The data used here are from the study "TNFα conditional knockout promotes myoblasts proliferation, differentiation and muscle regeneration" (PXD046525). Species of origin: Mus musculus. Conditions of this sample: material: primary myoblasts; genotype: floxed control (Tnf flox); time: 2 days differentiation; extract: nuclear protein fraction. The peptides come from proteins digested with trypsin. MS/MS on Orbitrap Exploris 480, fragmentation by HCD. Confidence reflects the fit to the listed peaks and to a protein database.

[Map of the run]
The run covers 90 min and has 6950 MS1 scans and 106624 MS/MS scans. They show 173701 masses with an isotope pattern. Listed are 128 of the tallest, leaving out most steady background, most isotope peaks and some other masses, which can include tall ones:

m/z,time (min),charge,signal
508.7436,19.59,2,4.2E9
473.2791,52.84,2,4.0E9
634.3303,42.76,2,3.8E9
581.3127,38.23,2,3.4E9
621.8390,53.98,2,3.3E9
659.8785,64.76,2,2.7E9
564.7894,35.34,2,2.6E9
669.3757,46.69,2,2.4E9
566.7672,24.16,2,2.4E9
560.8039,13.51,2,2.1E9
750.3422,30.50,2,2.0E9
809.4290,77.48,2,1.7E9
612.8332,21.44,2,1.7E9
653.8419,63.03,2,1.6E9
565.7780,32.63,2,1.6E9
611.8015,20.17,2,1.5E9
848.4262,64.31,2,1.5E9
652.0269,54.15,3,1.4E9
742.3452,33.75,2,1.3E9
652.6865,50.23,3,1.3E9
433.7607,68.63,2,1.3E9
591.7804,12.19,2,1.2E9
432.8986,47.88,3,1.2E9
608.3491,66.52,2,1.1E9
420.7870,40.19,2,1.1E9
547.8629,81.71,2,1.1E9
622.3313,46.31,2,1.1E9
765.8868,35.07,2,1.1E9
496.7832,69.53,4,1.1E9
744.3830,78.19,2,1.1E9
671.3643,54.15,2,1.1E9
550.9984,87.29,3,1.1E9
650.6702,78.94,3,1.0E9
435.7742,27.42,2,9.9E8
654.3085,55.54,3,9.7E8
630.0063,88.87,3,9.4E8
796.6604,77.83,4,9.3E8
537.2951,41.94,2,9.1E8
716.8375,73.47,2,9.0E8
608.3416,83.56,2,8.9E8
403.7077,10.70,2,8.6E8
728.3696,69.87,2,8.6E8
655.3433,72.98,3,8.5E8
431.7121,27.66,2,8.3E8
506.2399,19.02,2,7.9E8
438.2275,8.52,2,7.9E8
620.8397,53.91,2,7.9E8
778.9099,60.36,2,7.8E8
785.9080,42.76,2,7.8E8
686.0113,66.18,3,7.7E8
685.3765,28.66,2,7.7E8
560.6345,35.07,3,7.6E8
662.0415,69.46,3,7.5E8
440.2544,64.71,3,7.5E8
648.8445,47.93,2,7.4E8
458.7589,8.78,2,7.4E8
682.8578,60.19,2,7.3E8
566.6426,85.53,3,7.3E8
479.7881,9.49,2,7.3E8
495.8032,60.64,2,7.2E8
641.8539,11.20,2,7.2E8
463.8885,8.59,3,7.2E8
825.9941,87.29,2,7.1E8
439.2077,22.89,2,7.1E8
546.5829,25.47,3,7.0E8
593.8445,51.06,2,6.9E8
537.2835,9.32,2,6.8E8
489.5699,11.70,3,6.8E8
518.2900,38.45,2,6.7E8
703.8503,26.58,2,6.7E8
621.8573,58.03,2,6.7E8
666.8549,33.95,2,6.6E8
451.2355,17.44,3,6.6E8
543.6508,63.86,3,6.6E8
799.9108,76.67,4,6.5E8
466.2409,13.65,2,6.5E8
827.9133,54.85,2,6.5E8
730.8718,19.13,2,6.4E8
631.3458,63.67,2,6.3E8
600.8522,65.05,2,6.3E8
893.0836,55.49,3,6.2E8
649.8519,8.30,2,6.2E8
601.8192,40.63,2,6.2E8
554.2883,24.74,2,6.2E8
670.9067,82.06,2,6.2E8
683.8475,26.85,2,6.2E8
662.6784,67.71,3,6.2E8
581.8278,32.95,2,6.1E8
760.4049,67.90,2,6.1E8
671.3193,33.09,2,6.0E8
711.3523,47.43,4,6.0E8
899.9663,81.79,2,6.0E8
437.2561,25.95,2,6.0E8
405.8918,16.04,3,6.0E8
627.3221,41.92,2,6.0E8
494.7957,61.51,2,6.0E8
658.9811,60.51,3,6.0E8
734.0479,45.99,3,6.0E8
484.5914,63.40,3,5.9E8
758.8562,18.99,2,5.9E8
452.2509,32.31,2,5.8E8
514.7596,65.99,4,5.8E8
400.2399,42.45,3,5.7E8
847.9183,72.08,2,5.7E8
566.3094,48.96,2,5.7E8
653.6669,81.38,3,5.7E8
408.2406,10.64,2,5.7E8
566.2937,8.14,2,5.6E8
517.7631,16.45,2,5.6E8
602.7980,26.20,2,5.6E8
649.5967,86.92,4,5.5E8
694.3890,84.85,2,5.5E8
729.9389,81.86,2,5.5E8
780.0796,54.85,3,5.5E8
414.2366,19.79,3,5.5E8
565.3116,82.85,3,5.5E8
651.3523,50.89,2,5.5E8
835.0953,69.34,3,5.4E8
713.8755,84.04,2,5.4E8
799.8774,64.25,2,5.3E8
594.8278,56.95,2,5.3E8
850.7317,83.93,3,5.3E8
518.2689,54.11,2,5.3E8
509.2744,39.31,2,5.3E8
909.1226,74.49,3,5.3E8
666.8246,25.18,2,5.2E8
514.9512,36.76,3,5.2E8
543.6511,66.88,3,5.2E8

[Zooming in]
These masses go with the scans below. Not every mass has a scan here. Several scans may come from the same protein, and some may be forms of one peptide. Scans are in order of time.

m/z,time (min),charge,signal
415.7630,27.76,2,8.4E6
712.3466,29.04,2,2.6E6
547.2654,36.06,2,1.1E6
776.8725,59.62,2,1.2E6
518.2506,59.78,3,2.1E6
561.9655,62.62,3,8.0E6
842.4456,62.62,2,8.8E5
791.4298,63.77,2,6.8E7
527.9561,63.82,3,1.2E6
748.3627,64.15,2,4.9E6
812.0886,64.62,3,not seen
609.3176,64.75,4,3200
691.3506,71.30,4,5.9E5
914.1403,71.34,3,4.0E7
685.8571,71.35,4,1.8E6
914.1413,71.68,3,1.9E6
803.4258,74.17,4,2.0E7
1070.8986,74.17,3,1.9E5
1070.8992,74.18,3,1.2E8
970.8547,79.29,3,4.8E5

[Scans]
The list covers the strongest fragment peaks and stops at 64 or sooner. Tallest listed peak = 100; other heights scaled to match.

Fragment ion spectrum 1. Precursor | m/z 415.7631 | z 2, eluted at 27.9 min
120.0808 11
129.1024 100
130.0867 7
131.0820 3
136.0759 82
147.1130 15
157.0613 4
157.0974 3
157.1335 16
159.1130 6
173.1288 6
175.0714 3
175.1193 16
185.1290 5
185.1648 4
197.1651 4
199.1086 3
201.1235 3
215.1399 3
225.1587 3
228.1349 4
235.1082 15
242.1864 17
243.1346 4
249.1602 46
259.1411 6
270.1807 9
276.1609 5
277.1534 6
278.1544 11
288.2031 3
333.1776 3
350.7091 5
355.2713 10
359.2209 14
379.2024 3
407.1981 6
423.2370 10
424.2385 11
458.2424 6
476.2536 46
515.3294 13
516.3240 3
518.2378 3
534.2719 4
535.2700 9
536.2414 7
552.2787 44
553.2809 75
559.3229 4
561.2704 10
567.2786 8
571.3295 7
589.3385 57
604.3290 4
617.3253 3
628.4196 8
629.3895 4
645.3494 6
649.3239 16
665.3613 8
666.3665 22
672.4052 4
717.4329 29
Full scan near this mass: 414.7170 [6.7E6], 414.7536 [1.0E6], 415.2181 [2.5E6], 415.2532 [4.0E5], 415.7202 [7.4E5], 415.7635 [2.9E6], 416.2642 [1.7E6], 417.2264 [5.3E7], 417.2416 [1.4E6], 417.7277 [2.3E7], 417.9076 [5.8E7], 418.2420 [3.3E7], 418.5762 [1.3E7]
Sequence: IKIPTMK - 99%
From: AHNAK nucleoprotein (Ahnak, E9Q616)
Labelled peaks: y(1)-H2O (129.1024); y(1)-NH3 (130.0867); y(1) (147.1130); b(2)-NH3 (225.1587); b(2) (242.1864); y(2) (278.1544); y(6)-NH3++ (350.7091); b(3) (355.2713); y(6)++ (359.2209); y(3) (379.2024); y(4)-H2O (458.2424); y(4) (476.2536); y(5)-H2O (571.3295); y(5) (589.3385); y(6) (717.4329)

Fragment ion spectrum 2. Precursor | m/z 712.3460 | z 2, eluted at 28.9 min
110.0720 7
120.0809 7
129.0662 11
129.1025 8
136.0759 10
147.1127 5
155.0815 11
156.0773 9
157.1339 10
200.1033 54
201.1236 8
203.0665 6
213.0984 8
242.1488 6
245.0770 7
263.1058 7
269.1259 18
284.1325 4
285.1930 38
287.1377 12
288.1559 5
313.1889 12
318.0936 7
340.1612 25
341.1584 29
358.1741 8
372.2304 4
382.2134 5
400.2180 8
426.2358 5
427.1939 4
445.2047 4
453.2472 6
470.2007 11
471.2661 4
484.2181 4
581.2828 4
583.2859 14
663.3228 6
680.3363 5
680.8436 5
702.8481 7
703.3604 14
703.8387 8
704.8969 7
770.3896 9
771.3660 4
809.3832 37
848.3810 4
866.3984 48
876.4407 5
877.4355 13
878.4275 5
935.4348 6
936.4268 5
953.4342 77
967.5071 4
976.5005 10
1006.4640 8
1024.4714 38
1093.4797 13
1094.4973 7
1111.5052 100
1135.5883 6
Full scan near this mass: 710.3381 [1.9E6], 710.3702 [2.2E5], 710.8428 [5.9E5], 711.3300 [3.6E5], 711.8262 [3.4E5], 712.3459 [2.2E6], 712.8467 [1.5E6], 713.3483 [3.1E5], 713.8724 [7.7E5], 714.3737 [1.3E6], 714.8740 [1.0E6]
Sequence: AGAISASGPELEGAGH - 99%
From: AHNAK nucleoprotein (Ahnak, E9Q616)
Labelled peaks: imm H (110.0720); b(2) (129.0662); GP internal (155.0815); y(1) (156.0773); b(3) (200.1033); IS internal (201.1236); y(2) (213.0984); GAI internal (242.1488); y(3) (284.1325); a(4) (285.1930); b(4) (313.1889); y(4) (341.1584); b(5)-H2O (382.2134); b(5) (400.2180); b(6)-H2O (453.2472); y(5) (470.2007); y(6) (583.2859); prec-NH3++ (703.8387); y(8) (809.3832); y(9) (866.3984); y(10)-H2O (935.4348); y(10) (953.4342); y(11)-H2O (1006.4640); y(11) (1024.4714); y(12) (1111.5052)

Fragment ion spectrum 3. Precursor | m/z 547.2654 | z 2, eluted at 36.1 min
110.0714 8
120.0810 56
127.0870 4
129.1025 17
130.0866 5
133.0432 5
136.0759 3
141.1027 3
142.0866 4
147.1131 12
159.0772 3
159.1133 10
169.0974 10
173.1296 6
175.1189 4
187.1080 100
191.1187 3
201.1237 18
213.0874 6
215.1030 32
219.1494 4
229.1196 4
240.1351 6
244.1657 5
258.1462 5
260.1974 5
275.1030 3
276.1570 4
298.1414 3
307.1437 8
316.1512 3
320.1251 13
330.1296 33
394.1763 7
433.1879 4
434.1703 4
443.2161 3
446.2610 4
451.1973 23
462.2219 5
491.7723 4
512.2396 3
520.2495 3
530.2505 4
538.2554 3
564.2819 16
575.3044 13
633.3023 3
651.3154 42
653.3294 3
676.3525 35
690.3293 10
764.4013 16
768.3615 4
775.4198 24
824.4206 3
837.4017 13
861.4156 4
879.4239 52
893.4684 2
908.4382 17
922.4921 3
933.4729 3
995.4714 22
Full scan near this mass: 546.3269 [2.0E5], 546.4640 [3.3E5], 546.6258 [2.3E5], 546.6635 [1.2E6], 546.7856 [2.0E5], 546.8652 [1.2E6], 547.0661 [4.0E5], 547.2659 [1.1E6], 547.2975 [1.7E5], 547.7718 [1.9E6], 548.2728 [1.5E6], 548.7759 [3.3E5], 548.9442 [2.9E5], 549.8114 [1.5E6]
Sequence: DVDLSLGSC[Carbamidomethyl]K - 99%
From: AHNAK nucleoprotein (Ahnak, E9Q616)
Labelled peaks: y(1)-H2O (129.1025); y(1)-NH3 (130.0866); imm C(cam) (133.0432); y(1) (147.1131); LS-CO internal (173.1296); a(2) (187.1080); LS internal (201.1237); b(2) (215.1030); DL internal (229.1196); SLG-H2O internal (240.1351); SLG internal (258.1462); DLS-H2O internal (298.1414); y(2) (307.1437); DLS internal (316.1512); b(3) (330.1296); y(3) (394.1763); y(4)-H2O (433.1879); y(4)-NH3 (434.1703); b(4) (443.2161); y(4) (451.1973); b(5)-H2O (512.2396); b(5) (530.2505); prec-H2O++ (538.2554); y(5) (564.2819); y(6)-H2O (633.3023); y(6) (651.3154); y(7) (764.4013); y(8)-H2O (861.4156); y(8) (879.4239)

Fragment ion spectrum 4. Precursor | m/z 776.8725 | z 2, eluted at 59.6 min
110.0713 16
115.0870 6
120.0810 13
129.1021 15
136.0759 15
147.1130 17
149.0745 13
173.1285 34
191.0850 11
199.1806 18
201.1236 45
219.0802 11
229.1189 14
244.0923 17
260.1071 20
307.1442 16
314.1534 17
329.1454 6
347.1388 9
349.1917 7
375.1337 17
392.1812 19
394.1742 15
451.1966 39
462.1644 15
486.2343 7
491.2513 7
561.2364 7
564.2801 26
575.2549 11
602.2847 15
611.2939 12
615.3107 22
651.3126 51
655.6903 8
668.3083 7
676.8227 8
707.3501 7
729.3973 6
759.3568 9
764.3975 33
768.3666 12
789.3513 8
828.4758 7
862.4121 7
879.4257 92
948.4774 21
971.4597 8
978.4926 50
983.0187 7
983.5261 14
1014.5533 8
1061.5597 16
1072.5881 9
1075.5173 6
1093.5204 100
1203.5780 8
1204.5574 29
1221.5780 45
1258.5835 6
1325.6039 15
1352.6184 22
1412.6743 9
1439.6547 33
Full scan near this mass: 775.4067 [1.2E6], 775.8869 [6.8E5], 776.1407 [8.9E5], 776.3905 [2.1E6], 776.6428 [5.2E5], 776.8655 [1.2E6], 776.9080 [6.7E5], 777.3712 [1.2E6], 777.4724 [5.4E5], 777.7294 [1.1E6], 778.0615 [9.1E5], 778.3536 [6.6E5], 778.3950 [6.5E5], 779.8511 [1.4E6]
Compared with scan 3, the neutral mass is about 459.21 Da heavier. Shared peaks include scan 3's y(1), y(2), y(3), y(4), y(5), y(6), y(7) and y(8). Shifted by that mass: scan 3's b(3) to 789.3513 (b(7) here).
Sequence: ISMQDVDLSLGSC[Carbamidomethyl]K - 99%
From: AHNAK nucleoprotein (Ahnak, E9Q616)
Labelled peaks: y(1)-H2O (129.1021); y(1) (147.1130); a(2) (173.1285); SM-CO internal (191.0850); b(2) (201.1236); SM internal (219.0802); DL internal (229.1189); QD internal (244.0923); MQ internal (260.1071); y(2) (307.1442); b(3)-H2O (314.1534); SMQ internal (347.1388); MQD internal (375.1337); y(3) (394.1742); y(4) (451.1966); SMQD internal (462.1644); y(5) (564.2801); b(5) (575.2549); y(11)-H2O++ (602.2847); y(11)++ (611.2939); y(6) (651.3126); y(7) (764.3975); b(7) (789.3513); y(8) (879.4257); b(9)-H2O (971.4597); y(9) (978.4926); y(10)-H2O (1075.5173); y(10) (1093.5204); y(11)-H2O (1203.5780); y(11)-NH3 (1204.5574); y(11) (1221.5780); y(12) (1352.6184); y(13) (1439.6547)

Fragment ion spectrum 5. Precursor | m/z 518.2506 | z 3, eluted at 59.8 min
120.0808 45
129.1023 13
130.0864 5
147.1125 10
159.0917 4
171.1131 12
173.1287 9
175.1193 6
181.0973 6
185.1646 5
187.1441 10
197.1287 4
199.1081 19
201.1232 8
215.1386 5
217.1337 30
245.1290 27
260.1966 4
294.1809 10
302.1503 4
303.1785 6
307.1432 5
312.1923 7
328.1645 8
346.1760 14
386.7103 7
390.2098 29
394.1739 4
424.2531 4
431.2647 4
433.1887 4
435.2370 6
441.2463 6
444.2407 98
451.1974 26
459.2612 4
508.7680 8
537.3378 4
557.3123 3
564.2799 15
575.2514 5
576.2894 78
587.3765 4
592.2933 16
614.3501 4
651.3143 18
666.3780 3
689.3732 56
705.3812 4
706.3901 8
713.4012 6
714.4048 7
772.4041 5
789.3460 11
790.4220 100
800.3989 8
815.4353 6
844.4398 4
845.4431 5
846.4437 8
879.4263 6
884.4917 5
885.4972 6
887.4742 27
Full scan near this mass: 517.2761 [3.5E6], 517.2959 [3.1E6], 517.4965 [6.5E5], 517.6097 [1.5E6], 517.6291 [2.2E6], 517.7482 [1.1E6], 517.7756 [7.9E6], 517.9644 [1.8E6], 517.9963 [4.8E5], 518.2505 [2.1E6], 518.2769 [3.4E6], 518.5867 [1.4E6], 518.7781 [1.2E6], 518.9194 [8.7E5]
The same neutral mass as scan 4, at another charge and at about the same time. Shared peaks include that scan's b(7), y(1), y(2), y(3), y(4), y(5), y(6) and y(8).
Sequence: ISMQDVDLSLGSC[Carbamidomethyl]K - 90%
From: AHNAK nucleoprotein (Ahnak, E9Q616)
Labelled peaks: y(1)-H2O (129.1023); y(1)-NH3 (130.0864); y(1) (147.1125); a(2) (173.1287); b(2) (201.1232); y(2) (307.1432); y(3) (394.1739); y(4)-H2O (433.1887); y(4) (451.1974); y(5) (564.2799); b(5) (575.2514); y(6) (651.3143); b(7) (789.3460); y(8) (879.4263)
Likely interfering peptide: KEWLVGMLGAESTK [z=3] - b(4) (557.3123); y(6) (592.2933); y(7) (705.3812); b(6) (713.4012); b(7) (844.4398)

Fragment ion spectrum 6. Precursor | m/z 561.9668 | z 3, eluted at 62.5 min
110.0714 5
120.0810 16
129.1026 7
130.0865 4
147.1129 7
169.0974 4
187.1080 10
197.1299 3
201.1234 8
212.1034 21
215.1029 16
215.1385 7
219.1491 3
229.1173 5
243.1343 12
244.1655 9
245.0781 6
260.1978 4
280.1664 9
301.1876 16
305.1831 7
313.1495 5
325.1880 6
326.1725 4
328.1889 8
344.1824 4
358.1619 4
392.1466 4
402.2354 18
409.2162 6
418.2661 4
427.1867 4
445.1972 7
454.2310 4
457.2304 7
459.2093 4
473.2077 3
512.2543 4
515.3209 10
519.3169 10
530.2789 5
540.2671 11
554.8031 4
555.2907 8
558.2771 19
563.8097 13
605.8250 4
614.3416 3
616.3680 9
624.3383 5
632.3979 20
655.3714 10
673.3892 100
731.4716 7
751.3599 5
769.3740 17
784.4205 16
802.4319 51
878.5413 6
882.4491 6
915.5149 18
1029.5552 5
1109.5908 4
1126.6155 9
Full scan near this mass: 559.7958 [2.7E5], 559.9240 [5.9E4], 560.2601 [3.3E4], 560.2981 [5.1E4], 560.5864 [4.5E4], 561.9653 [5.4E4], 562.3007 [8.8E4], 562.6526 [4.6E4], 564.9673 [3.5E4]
Sequence: VDIETPNLEGTLTGPK - 99%
From: AHNAK nucleoprotein (Ahnak, E9Q616)
Labelled peaks: y(1)-H2O (129.1026); y(1)-NH3 (130.0865); y(1) (147.1129); a(2) (187.1080); TL-H2O internal (197.1299); DI-CO internal (201.1234); PN internal (212.1034); b(2) (215.1029); TL internal (215.1385); DI internal (229.1173); IE internal (243.1343); y(2) (244.1655); y(3) (301.1876); TPN internal (313.1495); PNL internal (325.1880); IET-H2O internal (326.1725); b(3) (328.1889); IET internal (344.1824); DIE internal (358.1619); y(4) (402.2354); PNLE internal (454.2310); b(4) (457.2304); DIET internal (459.2093); y(5) (515.3209); a(5) (530.2789); b(5)-H2O (540.2671); y(11)-H2O++ (554.8031); y(11)-NH3++ (555.2907); b(5) (558.2771); y(11)++ (563.8097); y(12)-NH3++ (605.8250); y(6) (616.3680); y(7) (673.3892); b(7)-H2O (751.3599); b(7) (769.3740); y(8)-H2O (784.4205); y(8) (802.4319); y(9) (915.5149); y(10) (1029.5552); y(11)-NH3 (1109.5908); y(11) (1126.6155)

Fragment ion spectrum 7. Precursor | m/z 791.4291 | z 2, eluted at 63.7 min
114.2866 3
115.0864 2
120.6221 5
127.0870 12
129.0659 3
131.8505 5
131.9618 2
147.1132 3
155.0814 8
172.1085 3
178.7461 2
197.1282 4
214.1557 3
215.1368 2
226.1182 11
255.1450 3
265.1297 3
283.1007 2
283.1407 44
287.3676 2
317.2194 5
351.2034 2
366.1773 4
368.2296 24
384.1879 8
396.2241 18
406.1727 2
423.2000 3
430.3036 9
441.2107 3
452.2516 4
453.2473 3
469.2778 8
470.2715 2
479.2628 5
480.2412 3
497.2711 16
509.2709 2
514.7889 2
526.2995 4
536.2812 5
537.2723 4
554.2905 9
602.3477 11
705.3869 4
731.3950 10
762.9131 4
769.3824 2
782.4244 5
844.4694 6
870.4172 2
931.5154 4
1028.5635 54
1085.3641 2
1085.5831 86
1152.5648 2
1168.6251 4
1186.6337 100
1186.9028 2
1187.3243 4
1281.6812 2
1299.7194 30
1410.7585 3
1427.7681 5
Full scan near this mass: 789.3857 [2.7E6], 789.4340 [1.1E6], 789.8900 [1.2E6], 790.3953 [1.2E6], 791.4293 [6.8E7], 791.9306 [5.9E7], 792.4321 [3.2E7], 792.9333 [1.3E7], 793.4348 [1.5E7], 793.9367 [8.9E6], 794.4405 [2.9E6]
Sequence: GPQITGPSLEGDLGLK - 99%
From: AHNAK nucleoprotein (Ahnak, E9Q616)
Labelled peaks: a(2) (127.0870); y(1) (147.1132); b(2) (155.0814); PQ internal (226.1182); a(3) (255.1450); b(3)-H2O (265.1297); b(3) (283.1407); y(3) (317.2194); a(4) (368.2296); b(4) (396.2241); y(4) (430.3036); a(5) (469.2778); b(5)-H2O (479.2628); b(5)-NH3 (480.2412); b(5) (497.2711); y(10)++ (514.7889); a(6) (526.2995); b(6)-H2O (536.2812); b(6)-NH3 (537.2723); b(6) (554.2905); y(6) (602.3477); y(14)-H2O++ (705.3869); y(7) (731.3950); y(15)++ (762.9131); prec-H2O++ (782.4244); y(8) (844.4694); y(9) (931.5154); y(10) (1028.5635); y(11) (1085.5831); b(12) (1152.5648); y(12)-H2O (1168.6251); y(12) (1186.6337); y(13) (1299.7194); y(14)-NH3 (1410.7585); y(14) (1427.7681)

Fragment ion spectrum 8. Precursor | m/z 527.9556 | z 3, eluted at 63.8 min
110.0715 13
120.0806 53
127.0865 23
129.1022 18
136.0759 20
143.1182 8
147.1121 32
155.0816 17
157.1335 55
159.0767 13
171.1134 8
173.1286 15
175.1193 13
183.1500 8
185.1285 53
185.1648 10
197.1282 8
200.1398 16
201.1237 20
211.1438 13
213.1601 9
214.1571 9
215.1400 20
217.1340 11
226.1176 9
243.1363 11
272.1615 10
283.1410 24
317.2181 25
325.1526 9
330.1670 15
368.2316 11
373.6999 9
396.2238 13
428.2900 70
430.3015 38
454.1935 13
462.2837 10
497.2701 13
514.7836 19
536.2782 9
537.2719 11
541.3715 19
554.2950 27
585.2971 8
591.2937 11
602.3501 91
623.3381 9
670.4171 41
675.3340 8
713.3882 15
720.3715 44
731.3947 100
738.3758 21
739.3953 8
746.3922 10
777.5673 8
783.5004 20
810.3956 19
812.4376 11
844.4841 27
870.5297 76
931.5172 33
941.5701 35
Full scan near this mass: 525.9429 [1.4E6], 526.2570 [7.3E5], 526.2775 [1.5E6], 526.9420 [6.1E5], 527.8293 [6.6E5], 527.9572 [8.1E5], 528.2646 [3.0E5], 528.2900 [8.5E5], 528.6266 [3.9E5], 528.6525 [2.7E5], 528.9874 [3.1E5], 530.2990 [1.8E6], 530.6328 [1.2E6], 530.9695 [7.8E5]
The same neutral mass as scan 7, at another charge and at about the same time. Shared peaks include that scan's y(1), y(3), y(4), y(6), y(7), y(8), y(9) and y(10)++.
Sequence: GPQITGPSLEGDLGLK - 99%
From: AHNAK nucleoprotein (Ahnak, E9Q616)
Labelled peaks: a(2) (127.0865); y(1)-H2O (129.1022); LG-CO internal (143.1182); y(1) (147.1121); b(2) (155.0816); TG internal (159.0767); LG internal (171.1134); SL-CO internal (173.1286); IT-H2O internal (197.1282); SL internal (201.1237); IT internal (215.1400); PQ internal (226.1176); b(3) (283.1410); y(3) (317.2181); SLE internal (330.1670); a(4) (368.2316); b(4) (396.2238); y(4) (430.3015); b(5) (497.2701); y(10)++ (514.7836); b(6)-H2O (536.2782); b(6)-NH3 (537.2719); b(6) (554.2950); y(12)-NH3++ (585.2971); y(6) (602.3501); y(7)-H2O (713.3882); b(8)-H2O (720.3715); y(7) (731.3947); b(8) (738.3758); y(8) (844.4841); y(9) (931.5172)
Likely interfering peptide: IASLEIPLAK [z=2] - b(2) (185.1285); b(3) (272.1615); y(5) (541.3715); y(6) (670.4171); y(7) (783.5004); y(8) (870.5297); y(9) (941.5701)

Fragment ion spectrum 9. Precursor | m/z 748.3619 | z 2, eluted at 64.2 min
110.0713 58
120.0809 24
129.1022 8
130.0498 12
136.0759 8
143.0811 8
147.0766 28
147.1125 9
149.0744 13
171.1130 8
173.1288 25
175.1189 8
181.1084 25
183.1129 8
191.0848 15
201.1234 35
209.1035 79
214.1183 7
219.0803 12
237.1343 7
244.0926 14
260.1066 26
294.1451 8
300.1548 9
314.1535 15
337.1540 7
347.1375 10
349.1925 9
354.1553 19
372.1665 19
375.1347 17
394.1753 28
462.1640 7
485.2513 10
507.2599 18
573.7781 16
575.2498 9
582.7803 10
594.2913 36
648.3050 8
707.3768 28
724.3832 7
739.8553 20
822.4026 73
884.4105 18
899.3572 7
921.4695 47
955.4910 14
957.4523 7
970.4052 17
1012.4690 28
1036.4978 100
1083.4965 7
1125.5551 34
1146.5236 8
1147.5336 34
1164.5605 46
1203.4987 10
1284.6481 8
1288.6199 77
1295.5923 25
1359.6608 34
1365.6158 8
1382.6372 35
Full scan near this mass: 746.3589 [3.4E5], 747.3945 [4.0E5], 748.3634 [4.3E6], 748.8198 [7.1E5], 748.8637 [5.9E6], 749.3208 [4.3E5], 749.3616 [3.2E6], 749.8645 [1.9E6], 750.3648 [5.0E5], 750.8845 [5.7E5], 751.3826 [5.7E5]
Against scan 5, the neutral mass is about 57.02 Da lighter. Shared peaks include scan 5's b(2), b(5) and y(1). Shifted by that mass: that scan's y(3) to 337.1540, y(4) to 394.1753, y(5) to 507.2599, y(6) to 594.2913, y(8) to 822.4026.
Sequence: ISMQDVDLSLGSCK - 99%
From: AHNAK nucleoprotein (Ahnak, E9Q616)
Labelled peaks: y(1)-H2O (129.1022); y(1) (147.1125); LG internal (171.1130); a(2) (173.1288); b(2)-H2O (183.1129); SM-CO internal (191.0848); b(2) (201.1234); SM internal (219.0803); QD internal (244.0926); MQ internal (260.1066); b(3)-H2O (314.1535); y(3) (337.1540); SMQ internal (347.1375); MQD internal (375.1347); y(4) (394.1753); SMQD internal (462.1640); y(5) (507.2599); y(11)-H2O++ (573.7781); b(5) (575.2498); y(11)++ (582.7803); y(6) (594.2913); y(12)++ (648.3050); y(7) (707.3768); y(8) (822.4026); b(8)-H2O (884.4105); y(9) (921.4695); y(10) (1036.4978); y(11)-NH3 (1147.5336); y(11) (1164.5605); y(12) (1295.5923); y(13) (1382.6372)

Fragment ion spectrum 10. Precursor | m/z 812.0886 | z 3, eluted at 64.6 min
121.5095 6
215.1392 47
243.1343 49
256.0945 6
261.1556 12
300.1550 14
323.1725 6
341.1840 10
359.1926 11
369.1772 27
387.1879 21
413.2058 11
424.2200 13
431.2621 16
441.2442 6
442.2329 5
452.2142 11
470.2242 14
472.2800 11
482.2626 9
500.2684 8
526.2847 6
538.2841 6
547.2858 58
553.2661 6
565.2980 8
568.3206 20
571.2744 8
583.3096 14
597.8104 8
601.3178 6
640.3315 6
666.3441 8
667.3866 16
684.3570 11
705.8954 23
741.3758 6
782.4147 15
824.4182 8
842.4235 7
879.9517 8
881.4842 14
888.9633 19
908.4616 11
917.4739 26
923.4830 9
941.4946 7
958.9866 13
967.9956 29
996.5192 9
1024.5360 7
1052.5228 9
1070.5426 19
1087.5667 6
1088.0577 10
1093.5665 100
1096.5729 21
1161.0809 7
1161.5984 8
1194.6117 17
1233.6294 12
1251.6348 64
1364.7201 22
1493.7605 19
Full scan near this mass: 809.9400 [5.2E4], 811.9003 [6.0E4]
Sequence: IEGSITGPSVEIGTPDVDVHGLGGK - 99%
From: AHNAK nucleoprotein (Ahnak, E9Q616)
Labelled peaks: a(2) (215.1392); b(2) (243.1343); y(3) (261.1556); b(3) (300.1550); GPSV internal (341.1840); a(4) (359.1926); b(4)-H2O (369.1772); b(4) (387.1879); PSVE internal (413.2058); y(5) (431.2621); y(9)++ (441.2442); a(5) (472.2800); b(5)-H2O (482.2626); b(5) (500.2684); PSVEI internal (526.2847); y(11)-H2O++ (538.2841); y(11)++ (547.2858); y(6) (568.3206); b(6)-H2O (583.3096); y(12)++ (597.8104); b(6) (601.3178); b(7)-H2O (640.3315); y(7) (667.3866); y(8) (782.4147); b(9)-H2O (824.4182); b(9) (842.4235); y(18)-H2O++ (879.9517); y(9) (881.4842); y(18)++ (888.9633); y(19)-H2O++ (908.4616); y(19)++ (917.4739); b(10)-H2O (923.4830); b(10) (941.4946); y(20)-H2O++ (958.9866); y(20)++ (967.9956); y(10) (996.5192); y(21)++ (1024.5360); b(11)-H2O (1052.5228); b(11) (1070.5426); y(23)-NH3++ (1088.0577); y(11) (1093.5665); y(23)++ (1096.5729); y(24)++ (1161.0809); y(12) (1194.6117); y(13)-H2O (1233.6294); y(13) (1251.6348); y(14) (1364.7201); y(15) (1493.7605)

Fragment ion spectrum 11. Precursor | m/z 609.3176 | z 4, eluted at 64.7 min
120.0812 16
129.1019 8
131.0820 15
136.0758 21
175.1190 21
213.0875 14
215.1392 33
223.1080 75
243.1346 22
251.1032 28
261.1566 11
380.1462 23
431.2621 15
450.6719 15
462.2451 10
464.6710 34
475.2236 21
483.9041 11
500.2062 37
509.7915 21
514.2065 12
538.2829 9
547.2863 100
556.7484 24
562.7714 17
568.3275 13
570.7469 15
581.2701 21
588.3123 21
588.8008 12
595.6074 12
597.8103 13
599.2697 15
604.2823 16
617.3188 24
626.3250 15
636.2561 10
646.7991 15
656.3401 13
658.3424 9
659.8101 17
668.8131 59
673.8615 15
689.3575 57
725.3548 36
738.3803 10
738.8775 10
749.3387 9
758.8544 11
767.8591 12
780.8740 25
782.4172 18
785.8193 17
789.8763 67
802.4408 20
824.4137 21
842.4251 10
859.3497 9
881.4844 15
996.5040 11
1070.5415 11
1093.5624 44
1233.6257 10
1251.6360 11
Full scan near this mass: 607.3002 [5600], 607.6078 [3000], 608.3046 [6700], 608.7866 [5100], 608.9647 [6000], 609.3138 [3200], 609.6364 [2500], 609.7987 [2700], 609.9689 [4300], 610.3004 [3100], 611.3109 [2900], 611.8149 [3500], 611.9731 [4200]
Same neutral mass as scan 10, at another charge and at about the same time. Recurring here: scan 10's y(6), y(8), y(9), y(10), y(11), y(11)++, y(12)++ and y(13).
Sequence: IEGSITGPSVEIGTPDVDVHGLGGK - 99%
From: AHNAK nucleoprotein (Ahnak, E9Q616)
Labelled peaks: y(1)-H2O (129.1019); y(3)++ (131.0820); a(2) (215.1392); b(2) (243.1346); y(3) (261.1566); y(5) (431.2621); y(11)-H2O++ (538.2829); y(11)++ (547.2863); y(6) (568.3275); y(12)-H2O++ (588.8008); y(12)++ (597.8103); y(13)-H2O++ (617.3188); y(13)++ (626.3250); b(7) (658.3424); y(14)-H2O++ (673.8615); y(15)-H2O++ (738.3803); y(15)-NH3++ (738.8775); y(8) (782.4172); b(9)-H2O (824.4137); b(9) (842.4251); y(9) (881.4844); y(10) (996.5040); b(11) (1070.5415); y(11) (1093.5624); y(13)-H2O (1233.6257); y(13) (1251.6360)

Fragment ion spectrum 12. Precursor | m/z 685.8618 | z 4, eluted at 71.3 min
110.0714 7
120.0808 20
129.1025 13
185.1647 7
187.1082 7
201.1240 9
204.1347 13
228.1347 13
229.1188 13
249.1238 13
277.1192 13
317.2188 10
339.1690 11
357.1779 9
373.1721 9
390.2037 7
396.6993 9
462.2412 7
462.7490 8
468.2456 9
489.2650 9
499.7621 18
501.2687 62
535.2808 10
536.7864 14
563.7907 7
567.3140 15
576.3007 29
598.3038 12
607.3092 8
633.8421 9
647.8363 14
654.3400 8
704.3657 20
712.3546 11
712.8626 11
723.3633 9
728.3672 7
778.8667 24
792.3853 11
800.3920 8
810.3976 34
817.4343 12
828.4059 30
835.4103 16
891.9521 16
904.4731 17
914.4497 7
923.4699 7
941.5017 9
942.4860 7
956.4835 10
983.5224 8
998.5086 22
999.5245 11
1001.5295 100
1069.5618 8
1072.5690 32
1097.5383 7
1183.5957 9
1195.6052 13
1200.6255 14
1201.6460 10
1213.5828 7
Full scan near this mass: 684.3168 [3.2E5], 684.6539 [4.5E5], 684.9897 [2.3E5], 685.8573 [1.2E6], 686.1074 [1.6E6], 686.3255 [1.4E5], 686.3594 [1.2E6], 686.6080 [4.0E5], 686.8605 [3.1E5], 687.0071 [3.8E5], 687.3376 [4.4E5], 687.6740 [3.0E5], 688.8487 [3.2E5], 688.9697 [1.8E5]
Sequence: VPGVDVSSSLGAGSVEVQAPSLQSGDIGK - 85% or something unlisted - 15%
From: AHNAK nucleoprotein (Ahnak, E9Q616)
Labelled peaks: y(1)-H2O (129.1025); y(2)-NH3 (187.1082); SL internal (201.1240); y(2) (204.1347); VQ internal (228.1347); VE internal (229.1188); y(3) (317.2188); EVQ-H2O internal (339.1690); EVQ internal (357.1779); GSVE internal (373.1721); b(5) (468.2456); y(5) (489.2650); y(10)++ (501.2687); y(11)++ (536.7864); b(6) (567.3140); y(6) (576.3007); b(7) (654.3400); y(7) (704.3657); b(8)-H2O (723.3633); b(9)-H2O (810.3976); y(8) (817.4343); b(9) (828.4059); y(19)-NH3++ (891.9521); y(9) (904.4731); b(10)-H2O (923.4699); b(10) (941.5017); y(10)-H2O (983.5224); b(11) (998.5086); y(10) (1001.5295); b(12) (1069.5618); y(11) (1072.5690); y(12)-NH3 (1183.5957); b(14)-H2O (1195.6052); y(12) (1200.6255)

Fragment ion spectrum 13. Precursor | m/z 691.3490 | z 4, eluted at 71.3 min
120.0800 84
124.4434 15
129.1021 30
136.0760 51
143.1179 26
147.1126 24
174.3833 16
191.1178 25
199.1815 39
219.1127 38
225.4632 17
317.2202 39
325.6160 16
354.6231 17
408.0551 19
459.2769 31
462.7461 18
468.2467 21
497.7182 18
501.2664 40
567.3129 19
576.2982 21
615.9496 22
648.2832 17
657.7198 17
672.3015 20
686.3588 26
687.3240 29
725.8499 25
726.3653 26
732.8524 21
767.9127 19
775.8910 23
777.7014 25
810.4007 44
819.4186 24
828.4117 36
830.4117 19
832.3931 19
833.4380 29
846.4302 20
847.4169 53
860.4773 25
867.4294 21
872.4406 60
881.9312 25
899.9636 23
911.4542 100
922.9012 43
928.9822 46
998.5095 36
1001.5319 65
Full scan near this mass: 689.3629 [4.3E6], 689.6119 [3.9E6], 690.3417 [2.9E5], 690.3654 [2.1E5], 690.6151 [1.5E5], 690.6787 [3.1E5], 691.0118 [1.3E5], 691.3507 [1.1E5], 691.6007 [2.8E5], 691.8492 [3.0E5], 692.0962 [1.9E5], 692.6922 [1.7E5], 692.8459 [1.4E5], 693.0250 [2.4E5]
Sequence: VPGVDVSSSLGAGSVEVQAPSLQSGDIGK with a sodium ion in place of a proton (+21.982 Da); the site is not settled - 40% or something unlisted - 60%
From: AHNAK nucleoprotein (Ahnak, E9Q616), if the peptide is right
Labelled peaks: y(1)-H2O (129.1021); y(1) (147.1126); y(3) (317.2202); b(5) (468.2467); y(10)++ (501.2664); b(6) (567.3129); y(6) (576.2982); y(7)-H2O (686.3588); y(7)-NH3 (687.3240); y(14)++ (725.8499); b(9)-H2O (810.4007); b(9) (828.4117); y(17)++ (847.4169); y(19)++ (911.4542); b(11) (998.5095); y(10) (1001.5319)

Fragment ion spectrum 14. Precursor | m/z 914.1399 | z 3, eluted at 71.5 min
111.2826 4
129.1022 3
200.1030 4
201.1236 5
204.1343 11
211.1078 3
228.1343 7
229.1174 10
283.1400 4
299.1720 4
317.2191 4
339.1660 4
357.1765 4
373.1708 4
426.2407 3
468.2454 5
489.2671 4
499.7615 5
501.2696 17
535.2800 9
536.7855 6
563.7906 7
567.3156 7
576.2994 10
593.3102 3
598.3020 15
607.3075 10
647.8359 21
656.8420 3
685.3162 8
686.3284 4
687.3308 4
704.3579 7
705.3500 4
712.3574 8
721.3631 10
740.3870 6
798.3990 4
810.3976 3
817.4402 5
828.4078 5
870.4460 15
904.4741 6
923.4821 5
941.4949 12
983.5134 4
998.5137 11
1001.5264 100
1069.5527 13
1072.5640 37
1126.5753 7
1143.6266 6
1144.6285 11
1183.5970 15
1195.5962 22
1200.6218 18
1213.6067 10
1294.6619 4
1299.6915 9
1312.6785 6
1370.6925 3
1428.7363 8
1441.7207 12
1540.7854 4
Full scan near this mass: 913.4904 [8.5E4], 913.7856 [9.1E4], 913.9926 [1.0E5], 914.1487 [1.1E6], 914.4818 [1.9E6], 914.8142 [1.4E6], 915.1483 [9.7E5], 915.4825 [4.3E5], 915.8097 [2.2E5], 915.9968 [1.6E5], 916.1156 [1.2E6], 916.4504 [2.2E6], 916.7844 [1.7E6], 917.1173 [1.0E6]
Sequence: PVGVDVSSSLGAGSVEVQAPSLQSGDIGK - 50% or VPGVDVSSSLGAGSVEVQAPSLQSGDIGK - 25% or something unlisted - 25%
The order of two neighbouring residues is in doubt.
Labelled peaks (best match): y(1)-H2O (129.1022); QA internal (200.1030); SL internal (201.1236); y(2) (204.1343); VE-H2O internal (211.1078); VQ internal (228.1343); VE internal (229.1174); VQA internal (299.1720); y(3) (317.2191); EVQ-H2O internal (339.1660); EVQ internal (357.1765); GSVE internal (373.1708); b(5) (468.2454); y(5) (489.2671); y(10)++ (501.2696); y(11)++ (536.7855); b(6) (567.3156); y(6) (576.2994); y(7)-NH3 (687.3308); y(7) (704.3579); b(9)-H2O (810.3976); y(8) (817.4402); b(9) (828.4078); y(9) (904.4741); b(10)-H2O (923.4821); b(10) (941.4949); y(10)-H2O (983.5134); b(11) (998.5137); y(10) (1001.5264); b(12) (1069.5527); y(11) (1072.5640); b(13) (1126.5753); y(12)-NH3 (1183.5970); b(14)-H2O (1195.5962); y(12) (1200.6218); b(14) (1213.6067); b(15)-H2O (1294.6619); y(13) (1299.6915); b(15) (1312.6785); y(14) (1428.7363); b(16) (1441.7207); b(17) (1540.7854)

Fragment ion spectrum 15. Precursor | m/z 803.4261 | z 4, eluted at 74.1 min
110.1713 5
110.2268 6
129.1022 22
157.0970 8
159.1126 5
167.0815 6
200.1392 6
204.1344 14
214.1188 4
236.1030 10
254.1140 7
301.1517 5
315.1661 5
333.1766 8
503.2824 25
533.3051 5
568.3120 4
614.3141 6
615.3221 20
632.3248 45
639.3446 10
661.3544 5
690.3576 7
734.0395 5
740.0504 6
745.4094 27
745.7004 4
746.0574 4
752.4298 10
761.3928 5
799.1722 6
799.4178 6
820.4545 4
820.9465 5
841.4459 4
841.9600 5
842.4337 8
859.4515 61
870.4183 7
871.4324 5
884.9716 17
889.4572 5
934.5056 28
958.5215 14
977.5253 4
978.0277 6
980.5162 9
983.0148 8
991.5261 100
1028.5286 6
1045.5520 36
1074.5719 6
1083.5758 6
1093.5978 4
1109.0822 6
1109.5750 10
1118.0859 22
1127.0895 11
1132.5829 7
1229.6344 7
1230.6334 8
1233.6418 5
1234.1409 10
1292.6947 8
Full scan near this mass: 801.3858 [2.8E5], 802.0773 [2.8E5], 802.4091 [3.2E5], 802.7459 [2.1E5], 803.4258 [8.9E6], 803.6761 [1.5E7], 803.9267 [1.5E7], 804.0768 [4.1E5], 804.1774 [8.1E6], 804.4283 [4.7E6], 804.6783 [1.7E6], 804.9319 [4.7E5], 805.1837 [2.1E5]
Sequence: GDKPGLAIGGNIQAPHLEVNPSSVNIEGLEGK - 99%
From: AHNAK nucleoprotein (Ahnak, E9Q616)
Labelled peaks: y(1)-H2O (129.1022); y(2) (204.1344); VN internal (214.1188); b(3) (301.1517); y(3)-H2O (315.1661); y(3) (333.1766); y(5) (503.2824); b(6) (568.3120); y(6)-H2O (614.3141); y(12)++ (615.3221); y(6) (632.3248); b(7) (639.3446); b(20)+++ (661.3544); PHLEVN internal (690.3576); y(7) (745.4094); b(8) (752.4298); prec-NH3++++ (799.1722); prec-NH3++++ iso1 (799.4178); b(17)++ (820.4545); y(8)-H2O (841.4459); y(8)-NH3 (842.4337); y(8) (859.4515); b(18)++ (884.9716); b(19)++ (934.5056); y(9) (958.5215); b(11) (980.5162); b(20)-NH3++ (983.0148); b(20)++ (991.5261); y(10)-NH3 (1028.5286); y(10) (1045.5520); b(22)-H2O++ (1074.5719); b(22)++ (1083.5758); b(12) (1093.5978); b(23)-H2O++ (1118.0859); b(23)++ (1127.0895); y(11) (1132.5829); y(12) (1229.6344); y(12) iso1 (1230.6334); b(25)++ (1233.6418); b(25)++ iso1 (1234.1409); b(14) (1292.6947)

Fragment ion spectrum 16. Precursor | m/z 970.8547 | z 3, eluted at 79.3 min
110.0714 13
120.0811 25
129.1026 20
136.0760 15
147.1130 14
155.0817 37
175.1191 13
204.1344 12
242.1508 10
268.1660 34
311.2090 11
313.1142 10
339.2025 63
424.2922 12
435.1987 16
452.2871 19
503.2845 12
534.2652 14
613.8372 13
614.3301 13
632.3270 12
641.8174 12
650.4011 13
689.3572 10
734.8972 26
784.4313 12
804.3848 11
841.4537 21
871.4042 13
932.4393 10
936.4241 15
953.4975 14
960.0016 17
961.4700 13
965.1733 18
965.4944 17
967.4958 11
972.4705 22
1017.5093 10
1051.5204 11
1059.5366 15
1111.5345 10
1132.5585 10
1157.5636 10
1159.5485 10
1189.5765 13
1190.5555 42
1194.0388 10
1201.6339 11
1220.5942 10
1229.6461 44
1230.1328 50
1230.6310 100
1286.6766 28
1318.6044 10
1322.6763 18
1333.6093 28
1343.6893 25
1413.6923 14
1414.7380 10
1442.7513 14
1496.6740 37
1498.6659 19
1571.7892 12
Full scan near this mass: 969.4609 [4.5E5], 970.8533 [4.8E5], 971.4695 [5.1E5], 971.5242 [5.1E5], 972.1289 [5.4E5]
Compared with scan 15, the neutral mass is about 300.13 Da lighter. The peaks in common include scan 15's y(2), y(5), y(6) and y(12). Moved by the same mass, divided by the ion's charge: that scan's b(7) to 339.2025 (b(4) here), b(8) to 452.2871 (b(5) here), b(18)++ to 734.8972 (b(15)++ here), b(19)++ to 784.4313 (b(16)++ here), b(20)++ to 841.4537 (b(17)++ here).
Sequence: PGLAIGGNIQAPHLEVNPSSVNIEGLEGK - 99%
From: AHNAK nucleoprotein (Ahnak, E9Q616)
Labelled peaks: imm H (110.0714); y(1)-H2O (129.1026); y(1) (147.1130); b(2) (155.0817); y(2) (204.1344); IQ internal (242.1508); b(3) (268.1660); a(4) (311.2090); b(4) (339.2025); a(5) (424.2922); b(5) (452.2871); y(5) (503.2845); b(13)++ (613.8372); y(6) (632.3270); b(15)++ (734.8972); b(16)++ (784.4313); b(17)++ (841.4537); y(18)++ (960.0016); prec-NH3+++ (965.1733); y(20)++ (1059.5366); y(23)++ (1201.6339); y(12) (1229.6461); y(24)++ (1230.1328); y(24)++ iso1 (1230.6310); y(25)++ (1286.6766); y(13) (1343.6893); y(14) (1442.7513); y(15) (1571.7892)

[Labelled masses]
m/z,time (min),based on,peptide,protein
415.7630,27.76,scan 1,IKIPTMK,Ahnak
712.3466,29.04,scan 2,AGAISASGPELEGAGH,Ahnak
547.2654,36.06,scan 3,DVDLSLGSC[Carbamidomethyl]K,Ahnak
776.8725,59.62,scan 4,ISMQDVDLSLGSC[Carbamidomethyl]K,Ahnak
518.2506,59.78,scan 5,ISMQDVDLSLGSC[Carbamidomethyl]K,Ahnak
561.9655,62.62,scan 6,VDIETPNLEGTLTGPK,Ahnak
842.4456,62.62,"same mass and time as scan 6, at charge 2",VDIETPNLEGTLTGPK,Ahnak
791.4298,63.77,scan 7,GPQITGPSLEGDLGLK,Ahnak
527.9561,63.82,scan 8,GPQITGPSLEGDLGLK,Ahnak
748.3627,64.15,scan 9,ISMQDVDLSLGSCK,Ahnak
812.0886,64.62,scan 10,IEGSITGPSVEIGTPDVDVHGLGGK,Ahnak
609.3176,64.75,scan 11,IEGSITGPSVEIGTPDVDVHGLGGK,Ahnak
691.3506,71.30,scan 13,VPGVDVSSSLGAGSVEVQAPSLQSGDIGK + a sodium ion in place of a proton (+21.982 Da) (site open) (only a guess),"Ahnak, if the peptide is right"
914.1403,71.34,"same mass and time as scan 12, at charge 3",VPGVDVSSSLGAGSVEVQAPSLQSGDIGK,Ahnak
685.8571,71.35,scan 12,VPGVDVSSSLGAGSVEVQAPSLQSGDIGK,Ahnak
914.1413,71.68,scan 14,PVGVDVSSSLGAGSVEVQAPSLQSGDIGK (uncertain),-
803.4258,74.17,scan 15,GDKPGLAIGGNIQAPHLEVNPSSVNIEGLEGK,Ahnak
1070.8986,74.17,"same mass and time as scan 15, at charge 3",GDKPGLAIGGNIQAPHLEVNPSSVNIEGLEGK,Ahnak
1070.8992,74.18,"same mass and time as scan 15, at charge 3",GDKPGLAIGGNIQAPHLEVNPSSVNIEGLEGK,Ahnak
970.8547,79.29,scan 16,PGLAIGGNIQAPHLEVNPSSVNIEGLEGK,Ahnak

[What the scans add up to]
- Scans 1, 2, 3, 4, 5, 6, 7, 8, 9, 10, 11, 12, 15 and 16: 10 peptides of AHNAK nucleoprotein (Ahnak, E9Q616). These scans cover residues 228-243, 277-312, 344-375, 378-393, 410-434, 506-519 and 547-562 of its 5656 residues. Scan 13 may belong here too.